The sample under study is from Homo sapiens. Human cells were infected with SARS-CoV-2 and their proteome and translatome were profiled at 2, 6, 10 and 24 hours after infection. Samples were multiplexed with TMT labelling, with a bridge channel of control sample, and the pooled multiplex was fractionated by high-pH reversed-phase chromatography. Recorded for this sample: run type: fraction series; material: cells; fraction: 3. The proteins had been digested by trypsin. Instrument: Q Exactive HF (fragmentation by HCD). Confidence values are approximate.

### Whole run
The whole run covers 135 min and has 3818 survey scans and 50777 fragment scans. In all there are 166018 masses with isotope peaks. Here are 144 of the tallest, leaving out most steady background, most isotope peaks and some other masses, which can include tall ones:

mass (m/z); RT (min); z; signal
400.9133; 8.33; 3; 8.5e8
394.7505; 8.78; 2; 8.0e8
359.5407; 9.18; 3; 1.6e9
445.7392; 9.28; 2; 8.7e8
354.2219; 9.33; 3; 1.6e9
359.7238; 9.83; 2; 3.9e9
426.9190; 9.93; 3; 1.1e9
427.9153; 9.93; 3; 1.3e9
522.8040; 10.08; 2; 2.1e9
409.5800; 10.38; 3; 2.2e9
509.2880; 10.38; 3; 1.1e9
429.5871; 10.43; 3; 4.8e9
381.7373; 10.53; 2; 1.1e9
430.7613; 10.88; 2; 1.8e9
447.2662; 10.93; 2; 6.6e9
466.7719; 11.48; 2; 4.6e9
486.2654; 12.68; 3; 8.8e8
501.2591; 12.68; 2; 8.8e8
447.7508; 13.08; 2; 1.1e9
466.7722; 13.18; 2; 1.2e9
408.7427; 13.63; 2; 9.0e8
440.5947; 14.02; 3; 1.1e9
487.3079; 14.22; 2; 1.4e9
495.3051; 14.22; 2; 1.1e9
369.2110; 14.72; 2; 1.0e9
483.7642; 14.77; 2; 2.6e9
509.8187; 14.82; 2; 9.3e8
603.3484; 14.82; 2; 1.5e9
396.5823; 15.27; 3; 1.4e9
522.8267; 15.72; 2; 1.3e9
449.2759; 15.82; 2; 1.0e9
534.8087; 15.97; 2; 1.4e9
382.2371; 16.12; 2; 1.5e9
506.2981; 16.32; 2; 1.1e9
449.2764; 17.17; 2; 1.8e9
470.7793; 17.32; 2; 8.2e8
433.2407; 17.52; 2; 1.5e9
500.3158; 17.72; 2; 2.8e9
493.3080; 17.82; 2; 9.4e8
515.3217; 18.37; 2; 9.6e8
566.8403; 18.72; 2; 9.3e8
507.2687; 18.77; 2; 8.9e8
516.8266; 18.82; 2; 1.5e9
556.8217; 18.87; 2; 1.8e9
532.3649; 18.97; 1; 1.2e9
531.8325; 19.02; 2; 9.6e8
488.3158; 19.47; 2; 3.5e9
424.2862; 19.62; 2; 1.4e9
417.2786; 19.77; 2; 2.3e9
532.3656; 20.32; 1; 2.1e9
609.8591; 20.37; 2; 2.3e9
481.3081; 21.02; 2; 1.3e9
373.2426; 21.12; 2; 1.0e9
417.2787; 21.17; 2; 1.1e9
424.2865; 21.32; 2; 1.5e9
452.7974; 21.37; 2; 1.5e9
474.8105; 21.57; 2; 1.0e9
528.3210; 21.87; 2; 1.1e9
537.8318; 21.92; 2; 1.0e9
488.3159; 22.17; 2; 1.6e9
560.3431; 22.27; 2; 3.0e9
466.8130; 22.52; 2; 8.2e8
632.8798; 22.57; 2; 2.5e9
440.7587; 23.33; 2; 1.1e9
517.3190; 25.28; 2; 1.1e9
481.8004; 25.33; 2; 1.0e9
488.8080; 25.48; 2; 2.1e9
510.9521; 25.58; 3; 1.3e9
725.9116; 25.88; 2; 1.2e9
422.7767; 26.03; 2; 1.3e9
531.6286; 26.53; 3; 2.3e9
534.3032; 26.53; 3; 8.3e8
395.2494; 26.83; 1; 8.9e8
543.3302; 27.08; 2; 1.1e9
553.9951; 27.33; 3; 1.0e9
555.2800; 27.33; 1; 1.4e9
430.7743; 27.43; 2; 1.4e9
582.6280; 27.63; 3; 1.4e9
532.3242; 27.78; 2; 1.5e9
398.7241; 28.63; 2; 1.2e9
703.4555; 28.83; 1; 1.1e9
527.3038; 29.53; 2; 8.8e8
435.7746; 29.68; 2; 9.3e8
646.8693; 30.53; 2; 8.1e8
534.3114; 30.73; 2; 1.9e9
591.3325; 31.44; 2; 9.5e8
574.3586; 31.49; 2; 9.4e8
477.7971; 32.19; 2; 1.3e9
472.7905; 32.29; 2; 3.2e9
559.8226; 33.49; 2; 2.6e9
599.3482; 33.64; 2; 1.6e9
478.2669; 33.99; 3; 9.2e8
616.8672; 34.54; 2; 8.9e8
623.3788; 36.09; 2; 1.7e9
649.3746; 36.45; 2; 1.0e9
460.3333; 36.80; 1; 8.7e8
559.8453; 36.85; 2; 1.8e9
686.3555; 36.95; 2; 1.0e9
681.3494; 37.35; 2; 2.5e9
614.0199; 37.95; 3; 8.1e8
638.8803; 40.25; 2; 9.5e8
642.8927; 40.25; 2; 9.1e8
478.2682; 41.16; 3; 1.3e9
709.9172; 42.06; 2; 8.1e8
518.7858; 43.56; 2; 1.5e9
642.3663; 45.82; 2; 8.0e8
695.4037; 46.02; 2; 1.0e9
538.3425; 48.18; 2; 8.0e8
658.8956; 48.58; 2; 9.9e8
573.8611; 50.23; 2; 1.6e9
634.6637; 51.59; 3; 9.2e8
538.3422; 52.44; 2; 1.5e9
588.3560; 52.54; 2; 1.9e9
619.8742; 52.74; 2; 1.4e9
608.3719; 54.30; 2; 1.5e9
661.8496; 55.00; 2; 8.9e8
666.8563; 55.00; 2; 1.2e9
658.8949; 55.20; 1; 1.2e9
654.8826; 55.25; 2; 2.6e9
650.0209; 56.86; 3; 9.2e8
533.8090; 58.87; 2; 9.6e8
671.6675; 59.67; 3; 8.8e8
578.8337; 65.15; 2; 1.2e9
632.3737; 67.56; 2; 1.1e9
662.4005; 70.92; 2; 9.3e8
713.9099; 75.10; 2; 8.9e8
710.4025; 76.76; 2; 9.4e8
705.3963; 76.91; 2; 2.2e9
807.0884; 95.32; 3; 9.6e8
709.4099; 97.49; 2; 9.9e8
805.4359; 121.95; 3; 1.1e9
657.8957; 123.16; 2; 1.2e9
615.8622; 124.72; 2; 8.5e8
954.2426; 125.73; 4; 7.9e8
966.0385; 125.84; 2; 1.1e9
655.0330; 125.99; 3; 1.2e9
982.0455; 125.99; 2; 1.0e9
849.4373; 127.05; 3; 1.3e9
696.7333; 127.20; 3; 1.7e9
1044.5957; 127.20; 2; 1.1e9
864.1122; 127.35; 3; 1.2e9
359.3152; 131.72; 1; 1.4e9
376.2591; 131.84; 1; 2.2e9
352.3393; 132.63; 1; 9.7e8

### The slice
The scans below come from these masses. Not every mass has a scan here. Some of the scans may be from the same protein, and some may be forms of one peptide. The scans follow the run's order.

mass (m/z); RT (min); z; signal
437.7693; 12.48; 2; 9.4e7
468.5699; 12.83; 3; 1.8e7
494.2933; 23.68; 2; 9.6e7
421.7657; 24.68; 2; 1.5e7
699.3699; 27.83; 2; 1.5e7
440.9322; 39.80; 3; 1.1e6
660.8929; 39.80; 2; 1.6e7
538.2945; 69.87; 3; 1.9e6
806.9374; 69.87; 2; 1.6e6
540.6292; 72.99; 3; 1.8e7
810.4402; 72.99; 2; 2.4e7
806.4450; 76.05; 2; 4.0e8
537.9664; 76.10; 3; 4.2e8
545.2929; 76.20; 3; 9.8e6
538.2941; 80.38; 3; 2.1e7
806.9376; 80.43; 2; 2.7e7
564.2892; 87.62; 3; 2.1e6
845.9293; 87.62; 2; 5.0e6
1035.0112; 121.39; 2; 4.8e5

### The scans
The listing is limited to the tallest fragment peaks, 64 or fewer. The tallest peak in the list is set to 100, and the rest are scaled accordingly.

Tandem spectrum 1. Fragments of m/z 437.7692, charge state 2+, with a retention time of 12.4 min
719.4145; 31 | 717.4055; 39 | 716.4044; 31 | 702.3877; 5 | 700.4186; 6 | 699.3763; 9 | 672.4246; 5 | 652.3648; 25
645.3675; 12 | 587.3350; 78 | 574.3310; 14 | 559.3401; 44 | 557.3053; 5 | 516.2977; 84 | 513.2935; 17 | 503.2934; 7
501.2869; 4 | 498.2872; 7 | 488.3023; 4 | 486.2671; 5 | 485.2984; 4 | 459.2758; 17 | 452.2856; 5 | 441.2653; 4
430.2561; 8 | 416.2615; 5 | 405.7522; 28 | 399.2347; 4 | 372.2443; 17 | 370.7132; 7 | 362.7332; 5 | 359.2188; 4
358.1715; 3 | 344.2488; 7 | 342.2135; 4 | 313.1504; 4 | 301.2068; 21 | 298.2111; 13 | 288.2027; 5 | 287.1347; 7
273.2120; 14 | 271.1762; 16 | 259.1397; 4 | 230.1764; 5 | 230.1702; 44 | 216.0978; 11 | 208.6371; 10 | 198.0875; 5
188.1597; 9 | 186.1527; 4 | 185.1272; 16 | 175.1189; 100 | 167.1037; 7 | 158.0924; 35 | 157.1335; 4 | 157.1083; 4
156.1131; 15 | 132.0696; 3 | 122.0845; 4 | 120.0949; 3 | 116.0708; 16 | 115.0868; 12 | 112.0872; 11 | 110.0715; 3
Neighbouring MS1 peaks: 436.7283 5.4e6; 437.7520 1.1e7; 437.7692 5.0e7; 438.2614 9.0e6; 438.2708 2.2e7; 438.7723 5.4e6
Top hit: [TMT6plex]-AASGALR
Match probability: 0.99
Other possibilities: none
Marked peaks:
112.0872,imm R-NH3
157.1083,y1-H2O
157.1335,internal AL-CO
158.0924,y1-NH3
175.1189,y1
185.1272,internal AL
198.0875,internal ASG-H2O
208.6371,y4(2+)
216.0978,internal ASG
230.1702,tag ion
271.1762,y2-NH3
273.2120,a1
287.1347,internal ASGA
288.2027,y2
301.2068,b1
342.2135,y3-NH3
344.2488,a2
372.2443,b2
399.2347,y4-NH3
416.2615,y4
441.2653,b3-H2O
459.2758,b3
486.2671,y5-NH3
488.3023,a4
498.2872,b4-H2O
503.2934,y5
516.2977,b4
557.3053,y6-NH3
559.3401,a5
574.3310,y6
587.3350,b5
672.4246,a6
700.4186,b6

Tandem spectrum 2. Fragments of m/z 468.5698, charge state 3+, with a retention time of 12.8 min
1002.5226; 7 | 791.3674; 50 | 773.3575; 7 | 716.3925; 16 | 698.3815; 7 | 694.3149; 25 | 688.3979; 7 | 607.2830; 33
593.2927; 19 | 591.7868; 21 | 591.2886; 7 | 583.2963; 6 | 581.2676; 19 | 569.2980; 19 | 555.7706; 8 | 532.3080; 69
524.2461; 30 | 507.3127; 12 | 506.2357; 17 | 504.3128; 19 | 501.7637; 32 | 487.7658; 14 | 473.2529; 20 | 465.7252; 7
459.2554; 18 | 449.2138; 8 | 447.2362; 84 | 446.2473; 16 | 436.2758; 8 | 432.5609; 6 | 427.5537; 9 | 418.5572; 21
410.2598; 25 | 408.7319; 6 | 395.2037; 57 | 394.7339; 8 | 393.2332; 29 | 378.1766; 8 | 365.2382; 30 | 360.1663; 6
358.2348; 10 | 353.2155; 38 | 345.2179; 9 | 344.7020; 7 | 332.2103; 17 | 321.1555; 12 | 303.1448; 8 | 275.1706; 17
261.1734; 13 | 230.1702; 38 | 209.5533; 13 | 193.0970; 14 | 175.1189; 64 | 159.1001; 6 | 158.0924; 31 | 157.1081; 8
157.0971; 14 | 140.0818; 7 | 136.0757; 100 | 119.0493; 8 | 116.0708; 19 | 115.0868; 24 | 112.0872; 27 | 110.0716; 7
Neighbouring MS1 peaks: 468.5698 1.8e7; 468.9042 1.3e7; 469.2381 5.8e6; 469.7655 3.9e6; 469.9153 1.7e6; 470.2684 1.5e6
Top hit: [TMT6plex]-YRPSM[Oxidation]EGYR
Match probability: 0.99
Other possibilities: none
Marked peaks:
112.0872,imm R-NH3
136.0757,imm Y
157.1081,y1-H2O
158.0924,y1-NH3
175.1189,y1
230.1702,tag ion
275.1706,b2(2+)
321.1555,y2-NH3
365.2382,a1
378.1766,y3-NH3
393.2332,b1
395.2037,y3
447.2362,p-CH4SO(3+)
506.2357,y8(2+)
524.2461,y4
532.3080,b2-NH3
607.2830,y5-CH4SO
694.3149,y6-CH4SO
716.3925,b4-NH3
791.3674,y7-CH4SO
1002.5226,b7-CH4SO

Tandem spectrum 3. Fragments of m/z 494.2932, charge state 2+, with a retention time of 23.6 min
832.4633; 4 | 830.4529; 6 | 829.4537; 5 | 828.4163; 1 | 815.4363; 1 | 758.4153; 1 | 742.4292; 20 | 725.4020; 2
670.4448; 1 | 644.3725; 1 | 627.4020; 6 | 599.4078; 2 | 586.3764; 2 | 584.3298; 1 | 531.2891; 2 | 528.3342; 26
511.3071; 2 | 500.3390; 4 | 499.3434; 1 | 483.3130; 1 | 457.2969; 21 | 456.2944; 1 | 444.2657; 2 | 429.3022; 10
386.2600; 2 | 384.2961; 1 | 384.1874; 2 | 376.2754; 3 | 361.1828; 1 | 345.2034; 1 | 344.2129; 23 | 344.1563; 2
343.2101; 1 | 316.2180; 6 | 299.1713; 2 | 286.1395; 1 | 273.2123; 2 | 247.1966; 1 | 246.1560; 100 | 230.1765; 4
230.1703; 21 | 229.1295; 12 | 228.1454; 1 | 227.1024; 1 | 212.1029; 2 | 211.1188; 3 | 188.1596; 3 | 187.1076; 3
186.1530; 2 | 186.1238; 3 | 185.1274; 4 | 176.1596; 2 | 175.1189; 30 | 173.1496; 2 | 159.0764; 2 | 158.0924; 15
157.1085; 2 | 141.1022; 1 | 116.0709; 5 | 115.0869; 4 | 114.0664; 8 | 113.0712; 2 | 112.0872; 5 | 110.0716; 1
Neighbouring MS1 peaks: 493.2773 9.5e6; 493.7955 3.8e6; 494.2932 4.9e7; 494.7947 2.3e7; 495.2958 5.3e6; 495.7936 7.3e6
Top hit: [TMT6plex]-NLAVDAR
Match probability: 0.99
Other possibilities: none
Marked peaks:
112.0872,imm R-NH3
157.1085,y1-H2O
158.0924,y1-NH3
175.1189,y1
185.1274,internal LA
228.1454,y2-H2O
229.1295,y2-NH3
230.1703,tag ion
246.1560,y2
286.1395,internal AVD
316.2180,a1
344.1563,y3-NH3
344.2129,b1
361.1828,y3
429.3022,a2
457.2969,b2
500.3390,a3
511.3071,b3-NH3
528.3342,b3
531.2891,y5
599.4078,a4
627.4020,b4
644.3725,y6
725.4020,b5-NH3
742.4292,b5

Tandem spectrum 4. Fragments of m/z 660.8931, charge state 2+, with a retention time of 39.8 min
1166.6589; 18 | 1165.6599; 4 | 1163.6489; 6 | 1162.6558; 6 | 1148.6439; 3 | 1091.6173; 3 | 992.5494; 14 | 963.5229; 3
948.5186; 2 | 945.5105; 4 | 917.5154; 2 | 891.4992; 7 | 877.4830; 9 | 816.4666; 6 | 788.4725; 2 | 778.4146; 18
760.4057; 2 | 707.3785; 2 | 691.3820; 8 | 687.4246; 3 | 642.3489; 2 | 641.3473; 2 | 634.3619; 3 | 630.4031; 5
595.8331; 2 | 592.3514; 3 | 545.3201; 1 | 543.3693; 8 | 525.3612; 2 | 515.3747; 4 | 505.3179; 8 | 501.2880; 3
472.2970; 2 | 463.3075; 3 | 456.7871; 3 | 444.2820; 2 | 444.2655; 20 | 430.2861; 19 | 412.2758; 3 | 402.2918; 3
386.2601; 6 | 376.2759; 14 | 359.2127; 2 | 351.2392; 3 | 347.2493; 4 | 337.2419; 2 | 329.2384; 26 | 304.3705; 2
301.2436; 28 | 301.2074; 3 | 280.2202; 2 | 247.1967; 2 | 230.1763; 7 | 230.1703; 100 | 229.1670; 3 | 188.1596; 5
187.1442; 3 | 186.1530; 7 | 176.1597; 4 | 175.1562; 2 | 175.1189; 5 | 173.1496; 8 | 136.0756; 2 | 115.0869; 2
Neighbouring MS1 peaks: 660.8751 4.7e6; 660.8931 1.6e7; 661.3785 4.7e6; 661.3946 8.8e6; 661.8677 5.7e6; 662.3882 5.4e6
Top hit: [TMT6plex]-VTISGEEK[TMT6plex]
Match probability: 0.99
Other possibilities: none
Marked peaks:
230.1703,tag ion
301.2436,a1
329.2384,b1
376.2759,y1
402.2918,a2
412.2758,b2-H2O
430.2861,b2
505.3179,y2
515.3747,a3
525.3612,b3-H2O
543.3693,b3
630.4031,b4
634.3619,y3
687.4246,b5
691.3820,y4
760.4057,y5-H2O
778.4146,y5
788.4725,a6
816.4666,b6
891.4992,y6
917.5154,a7
945.5105,b7
992.5494,y7

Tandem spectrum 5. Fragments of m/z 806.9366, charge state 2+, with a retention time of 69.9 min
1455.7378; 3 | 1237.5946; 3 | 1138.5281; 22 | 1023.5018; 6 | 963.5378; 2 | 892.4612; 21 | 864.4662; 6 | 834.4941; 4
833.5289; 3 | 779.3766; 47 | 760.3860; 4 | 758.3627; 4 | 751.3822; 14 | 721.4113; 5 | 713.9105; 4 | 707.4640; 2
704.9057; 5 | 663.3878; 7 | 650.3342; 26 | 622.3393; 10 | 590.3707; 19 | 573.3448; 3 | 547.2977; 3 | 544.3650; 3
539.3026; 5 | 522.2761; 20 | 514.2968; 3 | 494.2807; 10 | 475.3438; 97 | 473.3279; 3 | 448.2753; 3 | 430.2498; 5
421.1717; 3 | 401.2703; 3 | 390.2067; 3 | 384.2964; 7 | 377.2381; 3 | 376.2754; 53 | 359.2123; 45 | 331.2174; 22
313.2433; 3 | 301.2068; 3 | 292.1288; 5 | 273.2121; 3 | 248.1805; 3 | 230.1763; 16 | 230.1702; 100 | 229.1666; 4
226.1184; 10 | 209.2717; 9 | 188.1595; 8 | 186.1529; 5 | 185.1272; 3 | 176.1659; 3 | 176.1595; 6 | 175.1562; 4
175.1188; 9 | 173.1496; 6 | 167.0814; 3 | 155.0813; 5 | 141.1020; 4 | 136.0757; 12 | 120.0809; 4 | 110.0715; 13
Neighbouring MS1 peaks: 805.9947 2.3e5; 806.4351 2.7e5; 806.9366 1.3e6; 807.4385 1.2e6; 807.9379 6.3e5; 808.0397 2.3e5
Top hit: [TMT6plex]-EYQELMN[Deamidated]VK[TMT6plex]
Match probability: 0.99
Other possibilities: none
Marked peaks:
136.0757,imm Y
230.1702,tag ion
292.1288,internal YQ
331.2174,a1
359.2123,b1
376.2754,y1
421.1717,internal YQE
475.3438,y2
494.2807,a2
522.2761,b2
573.3448,y3-NH3
590.3707,y3
622.3393,a3
650.3342,b3
721.4113,y4
751.3822,a4
779.3766,b4
834.4941,y5
864.4662,a5
892.4612,b5
963.5378,y6
1023.5018,b6
1138.5281,b7
1237.5946,b8

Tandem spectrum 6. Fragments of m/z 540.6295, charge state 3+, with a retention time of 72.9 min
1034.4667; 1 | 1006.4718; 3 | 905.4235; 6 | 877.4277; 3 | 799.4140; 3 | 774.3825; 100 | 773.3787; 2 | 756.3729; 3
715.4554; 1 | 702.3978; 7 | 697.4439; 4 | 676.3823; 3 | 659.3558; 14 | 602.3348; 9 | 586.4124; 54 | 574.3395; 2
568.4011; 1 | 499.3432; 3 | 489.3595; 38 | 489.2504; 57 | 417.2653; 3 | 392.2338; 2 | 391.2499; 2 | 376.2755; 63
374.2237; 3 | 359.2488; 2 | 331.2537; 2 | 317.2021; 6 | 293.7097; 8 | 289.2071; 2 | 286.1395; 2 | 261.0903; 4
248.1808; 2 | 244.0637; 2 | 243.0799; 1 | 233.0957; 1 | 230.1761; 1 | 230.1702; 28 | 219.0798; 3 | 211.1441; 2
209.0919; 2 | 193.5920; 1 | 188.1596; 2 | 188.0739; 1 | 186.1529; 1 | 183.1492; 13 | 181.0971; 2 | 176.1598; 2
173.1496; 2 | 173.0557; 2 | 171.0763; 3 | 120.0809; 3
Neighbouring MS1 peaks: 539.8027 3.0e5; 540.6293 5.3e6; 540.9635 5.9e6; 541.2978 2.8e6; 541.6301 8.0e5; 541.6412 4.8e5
Top hit: [TMT6plex]-SGDLGDMEPLK[TMT6plex]
Match probability: 0.99
Other possibilities: none
Marked peaks:
173.0557,internal GD
183.1492,internal PL-CO
211.1441,internal PL
230.1702,tag ion
233.0957,internal ME-CO
243.0799,internal ME-H2O
261.0903,internal ME
286.1395,internal GDL
289.2071,a1
293.7097,y3(2+)
317.2021,b1
359.2488,y1-NH3
374.2237,b2
376.2755,y1
489.2504,b3
489.3595,y2
568.4011,y3-H2O
574.3395,a4
586.4124,y3
602.3348,b4
659.3558,b5
697.4439,y4-H2O
715.4554,y4
756.3729,b6-H2O
774.3825,b6
877.4277,a7
905.4235,b7
1006.4718,a8
1034.4667,b8

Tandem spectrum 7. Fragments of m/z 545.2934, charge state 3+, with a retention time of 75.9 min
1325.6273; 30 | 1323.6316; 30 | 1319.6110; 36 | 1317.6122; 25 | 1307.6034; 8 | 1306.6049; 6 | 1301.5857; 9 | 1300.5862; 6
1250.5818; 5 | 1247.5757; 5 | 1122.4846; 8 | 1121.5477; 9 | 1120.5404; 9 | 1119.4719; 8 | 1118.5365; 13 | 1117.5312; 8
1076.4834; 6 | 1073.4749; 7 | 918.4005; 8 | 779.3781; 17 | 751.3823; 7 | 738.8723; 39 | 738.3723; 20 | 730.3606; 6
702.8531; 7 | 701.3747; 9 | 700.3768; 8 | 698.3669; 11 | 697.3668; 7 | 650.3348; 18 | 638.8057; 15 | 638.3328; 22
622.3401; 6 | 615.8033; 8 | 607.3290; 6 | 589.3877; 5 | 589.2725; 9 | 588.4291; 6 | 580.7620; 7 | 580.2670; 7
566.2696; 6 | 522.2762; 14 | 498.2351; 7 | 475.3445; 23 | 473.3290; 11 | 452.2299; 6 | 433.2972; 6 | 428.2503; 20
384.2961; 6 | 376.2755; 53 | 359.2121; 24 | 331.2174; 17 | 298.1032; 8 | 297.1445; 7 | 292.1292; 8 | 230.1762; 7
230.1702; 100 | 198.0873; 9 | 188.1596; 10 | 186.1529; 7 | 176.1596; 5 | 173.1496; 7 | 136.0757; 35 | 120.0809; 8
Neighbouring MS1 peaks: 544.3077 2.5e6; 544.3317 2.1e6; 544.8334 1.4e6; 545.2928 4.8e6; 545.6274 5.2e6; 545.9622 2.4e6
Top hit: unknown

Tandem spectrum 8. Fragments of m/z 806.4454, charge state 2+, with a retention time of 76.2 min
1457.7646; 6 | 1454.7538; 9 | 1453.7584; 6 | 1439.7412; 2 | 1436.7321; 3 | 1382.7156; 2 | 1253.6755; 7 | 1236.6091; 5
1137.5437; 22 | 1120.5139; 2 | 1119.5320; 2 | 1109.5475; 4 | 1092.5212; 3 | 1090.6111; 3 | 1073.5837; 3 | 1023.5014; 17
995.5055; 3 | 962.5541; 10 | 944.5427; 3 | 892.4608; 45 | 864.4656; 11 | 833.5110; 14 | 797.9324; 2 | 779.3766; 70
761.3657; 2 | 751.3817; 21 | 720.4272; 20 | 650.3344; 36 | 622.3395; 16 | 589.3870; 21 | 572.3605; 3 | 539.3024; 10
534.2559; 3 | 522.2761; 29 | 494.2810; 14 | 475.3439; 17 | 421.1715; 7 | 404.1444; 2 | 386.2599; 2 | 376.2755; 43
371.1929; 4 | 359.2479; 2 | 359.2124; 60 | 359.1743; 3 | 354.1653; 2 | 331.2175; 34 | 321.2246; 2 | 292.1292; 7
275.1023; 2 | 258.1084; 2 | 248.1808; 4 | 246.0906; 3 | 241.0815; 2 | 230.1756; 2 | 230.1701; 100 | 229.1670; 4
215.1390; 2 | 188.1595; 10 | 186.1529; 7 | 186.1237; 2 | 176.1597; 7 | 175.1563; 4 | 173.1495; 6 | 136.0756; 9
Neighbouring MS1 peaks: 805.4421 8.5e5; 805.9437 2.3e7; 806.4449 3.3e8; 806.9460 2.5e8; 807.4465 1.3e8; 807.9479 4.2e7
Relative to scan 5, the neutral mass is about 0.98 Da lighter. Shared peaks include scan 5's b1, b2, b3, b4, b5, b6, y1 and y2. Shifted by that mass: scan 5's b7 to 1137.5437, b8 to 1236.6091, y3 to 589.3870, y4 to 720.4272, y5 to 833.5110.
Top hit: [TMT6plex]-EYQELMNVK[TMT6plex]
Match probability: 0.99
Other possibilities: none
Marked peaks:
136.0756,imm Y
230.1701,tag ion
246.0906,internal MN
258.1084,internal QE
292.1292,internal YQ
331.2175,a1
359.1743,internal LMN
359.2124,b1
359.2479,y1-NH3
371.1929,internal QEL
376.2755,y1
421.1715,internal YQE
475.3439,y2
494.2810,a2
522.2761,b2
534.2559,internal YQEL
572.3605,y3-NH3
589.3870,y3
622.3395,a3
650.3344,b3
720.4272,y4
751.3817,a4
761.3657,b4-H2O
779.3766,b4
797.9324,p-NH3(2+)
833.5110,y5
864.4656,a5
892.4608,b5
944.5427,y6-H2O
962.5541,y6
995.5055,a6
1023.5014,b6
1073.5837,y7-NH3
1090.6111,y7
1109.5475,a7
1119.5320,b7-H2O
1120.5139,b7-NH3
1137.5437,b7
1236.6091,b8
1253.6755,y8

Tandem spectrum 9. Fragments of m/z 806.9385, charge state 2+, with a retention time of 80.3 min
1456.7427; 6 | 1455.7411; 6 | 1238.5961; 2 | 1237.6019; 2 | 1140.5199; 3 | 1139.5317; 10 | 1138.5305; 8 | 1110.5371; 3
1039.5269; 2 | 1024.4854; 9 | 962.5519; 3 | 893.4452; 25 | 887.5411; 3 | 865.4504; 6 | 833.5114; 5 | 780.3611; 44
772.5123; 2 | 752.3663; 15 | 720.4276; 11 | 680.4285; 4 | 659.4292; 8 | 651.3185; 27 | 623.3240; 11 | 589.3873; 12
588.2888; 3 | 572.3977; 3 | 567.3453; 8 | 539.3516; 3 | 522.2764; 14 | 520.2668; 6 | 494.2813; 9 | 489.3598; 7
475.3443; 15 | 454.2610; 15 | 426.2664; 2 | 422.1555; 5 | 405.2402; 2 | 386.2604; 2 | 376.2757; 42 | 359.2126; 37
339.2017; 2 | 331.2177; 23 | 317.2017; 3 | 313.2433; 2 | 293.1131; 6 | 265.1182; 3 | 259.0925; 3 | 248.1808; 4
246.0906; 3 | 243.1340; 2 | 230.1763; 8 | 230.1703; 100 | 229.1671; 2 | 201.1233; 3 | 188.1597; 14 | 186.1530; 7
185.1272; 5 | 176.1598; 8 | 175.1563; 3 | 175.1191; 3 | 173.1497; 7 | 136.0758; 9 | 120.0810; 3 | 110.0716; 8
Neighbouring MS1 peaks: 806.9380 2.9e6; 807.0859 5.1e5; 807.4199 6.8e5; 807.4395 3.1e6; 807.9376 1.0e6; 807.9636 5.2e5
The same precursor as scan 5, but 10 min later. A modification may sit on another residue here, which would move the fragments between the two sites. Shared peaks include that scan's b1, b2, b7, b8, y1 and y2.
Top hit: [TMT6plex]-EYQ[Deamidated]ELMNVK[TMT6plex]
Match probability: 0.99
Other possibilities: none
Marked peaks:
136.0758,imm Y
230.1703,tag ion
243.1340,internal EL
246.0906,internal MN
259.0925,internal Q[Deamidated]E
265.1182,internal YQ[Deamidated]-CO
293.1131,internal YQ[Deamidated]
331.2177,a1
359.2126,b1
376.2757,y1
422.1555,internal YQ[Deamidated]E
475.3443,y2
494.2813,a2
522.2764,b2
589.3873,y3
623.3240,a3
651.3185,b3
720.4276,y4
752.3663,a4
780.3611,b4
833.5114,y5
865.4504,a5
893.4452,b5
962.5519,y6
1024.4854,b6
1110.5371,a7
1138.5305,b7
1139.5317,b7 isotope
1237.6019,b8
1238.5961,b8 isotope

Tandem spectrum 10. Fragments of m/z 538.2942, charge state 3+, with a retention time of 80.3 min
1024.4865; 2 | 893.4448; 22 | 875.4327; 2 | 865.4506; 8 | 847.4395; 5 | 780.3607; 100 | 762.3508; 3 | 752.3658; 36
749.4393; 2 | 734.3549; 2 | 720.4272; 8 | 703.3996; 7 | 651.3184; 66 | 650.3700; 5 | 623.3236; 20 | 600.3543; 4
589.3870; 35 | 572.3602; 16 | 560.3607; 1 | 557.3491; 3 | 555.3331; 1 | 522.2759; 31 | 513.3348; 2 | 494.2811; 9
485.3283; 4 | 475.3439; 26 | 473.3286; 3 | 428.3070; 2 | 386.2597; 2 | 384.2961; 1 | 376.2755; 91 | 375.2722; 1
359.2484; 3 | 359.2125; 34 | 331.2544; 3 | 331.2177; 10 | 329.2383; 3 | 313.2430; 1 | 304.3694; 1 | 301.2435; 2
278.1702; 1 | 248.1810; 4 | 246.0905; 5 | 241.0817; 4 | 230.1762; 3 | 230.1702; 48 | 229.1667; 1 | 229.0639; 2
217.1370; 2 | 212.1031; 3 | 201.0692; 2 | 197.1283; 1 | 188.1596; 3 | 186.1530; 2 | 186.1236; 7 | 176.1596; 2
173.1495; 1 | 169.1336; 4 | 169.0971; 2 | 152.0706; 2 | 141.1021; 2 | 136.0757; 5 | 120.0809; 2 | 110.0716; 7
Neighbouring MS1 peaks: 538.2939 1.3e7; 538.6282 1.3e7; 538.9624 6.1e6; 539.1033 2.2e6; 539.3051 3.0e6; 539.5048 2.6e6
The same neutral mass as scan 9, at another charge and at about the same time. The peaks in common include scan 9's b3, b4, b5, b6, y1, y2, y3 and y4.
Top hit: [TMT6plex]-EYQ[Deamidated]ELMNVK[TMT6plex]
Match probability: 0.99
Other possibilities: none
Marked peaks:
136.0757,imm Y
230.1702,tag ion
246.0905,internal MN
331.2177,a1
359.2125,b1
359.2484,y1-NH3
376.2755,y1
475.3439,y2
494.2811,a2
522.2759,b2
572.3602,y3-NH3
589.3870,y3
623.3236,a3
651.3184,b3
703.3996,y4-NH3
720.4272,y4
752.3658,a4
762.3508,b4-H2O
780.3607,b4
865.4506,a5
875.4327,b5-H2O
893.4448,b5
1024.4865,b6

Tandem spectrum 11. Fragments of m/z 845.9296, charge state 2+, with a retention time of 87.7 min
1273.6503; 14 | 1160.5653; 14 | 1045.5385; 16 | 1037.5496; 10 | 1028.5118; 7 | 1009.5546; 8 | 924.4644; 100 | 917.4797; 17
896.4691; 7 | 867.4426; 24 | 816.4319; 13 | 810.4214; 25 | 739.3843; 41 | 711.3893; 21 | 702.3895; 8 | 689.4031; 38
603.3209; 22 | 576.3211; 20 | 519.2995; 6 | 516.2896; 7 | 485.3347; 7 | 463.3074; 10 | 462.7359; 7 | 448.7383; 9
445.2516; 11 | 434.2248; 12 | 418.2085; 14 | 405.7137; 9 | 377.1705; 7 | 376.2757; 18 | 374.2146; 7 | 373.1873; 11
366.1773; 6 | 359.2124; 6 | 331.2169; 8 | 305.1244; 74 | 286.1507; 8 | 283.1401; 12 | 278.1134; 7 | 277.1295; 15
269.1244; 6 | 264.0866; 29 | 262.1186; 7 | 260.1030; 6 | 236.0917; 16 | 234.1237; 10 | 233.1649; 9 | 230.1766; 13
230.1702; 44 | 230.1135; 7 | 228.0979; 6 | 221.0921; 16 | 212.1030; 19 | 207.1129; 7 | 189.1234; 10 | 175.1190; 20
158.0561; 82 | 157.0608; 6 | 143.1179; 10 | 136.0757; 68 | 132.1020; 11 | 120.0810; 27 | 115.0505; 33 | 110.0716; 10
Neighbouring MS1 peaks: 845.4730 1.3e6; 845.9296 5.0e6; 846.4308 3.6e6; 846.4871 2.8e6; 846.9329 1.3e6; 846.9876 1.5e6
Top hit: [TMT6plex]-TTSGYAGGLSSAYGGL
Match probability: 0.99
Other possibilities: none
Marked peaks:
132.1020,y1
136.0757,imm Y
189.1234,y2
230.1702,tag ion
278.1134,internal YGG
331.2169,b1
519.2995,b3
576.3211,b4
711.3893,a5
739.3843,b5
810.4214,b6
867.4426,b7
896.4691,a8
924.4644,b8
1009.5546,a9
1037.5496,b9

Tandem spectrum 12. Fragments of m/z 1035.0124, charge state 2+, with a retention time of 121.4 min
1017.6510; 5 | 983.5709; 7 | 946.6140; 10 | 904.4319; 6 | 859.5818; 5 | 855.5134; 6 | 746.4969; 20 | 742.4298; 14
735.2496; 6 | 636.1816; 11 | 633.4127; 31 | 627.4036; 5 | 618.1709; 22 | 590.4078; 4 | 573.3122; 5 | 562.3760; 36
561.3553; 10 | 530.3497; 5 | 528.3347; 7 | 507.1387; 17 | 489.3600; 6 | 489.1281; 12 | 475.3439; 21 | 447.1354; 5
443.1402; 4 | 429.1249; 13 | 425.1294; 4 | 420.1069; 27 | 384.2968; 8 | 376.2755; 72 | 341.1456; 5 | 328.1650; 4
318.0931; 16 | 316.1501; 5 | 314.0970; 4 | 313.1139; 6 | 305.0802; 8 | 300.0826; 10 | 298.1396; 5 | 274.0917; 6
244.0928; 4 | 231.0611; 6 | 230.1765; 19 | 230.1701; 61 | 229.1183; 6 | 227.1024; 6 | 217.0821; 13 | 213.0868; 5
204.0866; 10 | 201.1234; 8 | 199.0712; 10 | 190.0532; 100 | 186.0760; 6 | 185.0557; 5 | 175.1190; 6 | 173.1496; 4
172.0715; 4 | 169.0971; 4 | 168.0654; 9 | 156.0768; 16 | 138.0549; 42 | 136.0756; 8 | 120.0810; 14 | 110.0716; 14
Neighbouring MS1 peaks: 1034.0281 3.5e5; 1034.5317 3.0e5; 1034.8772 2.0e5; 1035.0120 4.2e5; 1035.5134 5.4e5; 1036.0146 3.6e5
Top hit: [Acetyl]-M[Oxidation]DDSEVESTASILASVK[TMT6plex]
Match probability: 0.99
Other possibilities: none
Marked peaks:
190.0532,b1
199.0712,internal SE-H2O
201.1234,internal SI
217.0821,internal SE
229.1183,internal EV
230.1701,tag ion
231.0611,internal DD
298.1396,internal SEV-H2O
300.0826,internal DDS-H2O
305.0802,b2
316.1501,internal SEV
318.0931,internal DDS
376.2755,y1
420.1069,b3
443.1402,b4-CH4SO
447.1354,internal DDSE
475.3439,y2
489.1281,b4-H2O
507.1387,b4
562.3760,y3
618.1709,b5-H2O
633.4127,y4
636.1816,b5
735.2496,b6
746.4969,y5
859.5818,y6
946.6140,y7
1017.6510,y8

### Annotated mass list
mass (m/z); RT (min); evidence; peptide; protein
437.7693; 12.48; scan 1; [TMT6plex]-AASGALR; CTNND1
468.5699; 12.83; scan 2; [TMT6plex]-YRPSM[Oxidation]EGYR; CTNND1
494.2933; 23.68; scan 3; [TMT6plex]-NLAVDAR; CTNND1
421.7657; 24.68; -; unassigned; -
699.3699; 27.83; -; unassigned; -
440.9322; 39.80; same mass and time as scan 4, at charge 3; [TMT6plex]-VTISGEEK[TMT6plex]; AMPD2
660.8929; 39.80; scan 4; [TMT6plex]-VTISGEEK[TMT6plex]; AMPD2
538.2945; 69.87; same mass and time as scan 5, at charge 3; [TMT6plex]-EYQELMN[Deamidated]VK[TMT6plex]; KRT8 (or a close relative)
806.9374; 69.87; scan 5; [TMT6plex]-EYQELMN[Deamidated]VK[TMT6plex]; KRT8 (or a close relative)
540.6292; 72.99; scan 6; [TMT6plex]-SGDLGDMEPLK[TMT6plex]; CTNND1
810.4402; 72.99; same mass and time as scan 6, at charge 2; [TMT6plex]-SGDLGDMEPLK[TMT6plex]; CTNND1
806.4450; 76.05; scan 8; [TMT6plex]-EYQELMNVK[TMT6plex]; KRT8 (or a close relative)
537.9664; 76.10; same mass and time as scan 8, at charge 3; [TMT6plex]-EYQELMNVK[TMT6plex]; KRT8 (or a close relative)
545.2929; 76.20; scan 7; unassigned; -
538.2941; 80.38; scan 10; [TMT6plex]-EYQ[Deamidated]ELMNVK[TMT6plex]; KRT8 (or a close relative)
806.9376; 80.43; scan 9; [TMT6plex]-EYQ[Deamidated]ELMNVK[TMT6plex]; KRT8 (or a close relative)
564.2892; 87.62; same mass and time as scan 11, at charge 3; [TMT6plex]-TTSGYAGGLSSAYGGL; KRT8 (or a close relative)
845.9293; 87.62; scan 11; [TMT6plex]-TTSGYAGGLSSAYGGL; KRT8 (or a close relative)
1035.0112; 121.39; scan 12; [Acetyl]-M[Oxidation]DDSEVESTASILASVK[TMT6plex]; CTNND1

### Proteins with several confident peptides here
- Scans 1, 2, 3, 6 and 12: 5 peptides of Catenin delta-1 (CTNND1, O60716). These scans cover residues 1-17, 241-249, 729-742 and 920-930 of its 968 residues.
- Scans 5, 8, 9, 10 and 11: 2 peptides of Keratin, type II cytoskeletal 8 (KRT8, P05787). These scans cover residues 373-381 and 415-430 of its 483 residues. 1 of the peptides could also come from a close relative.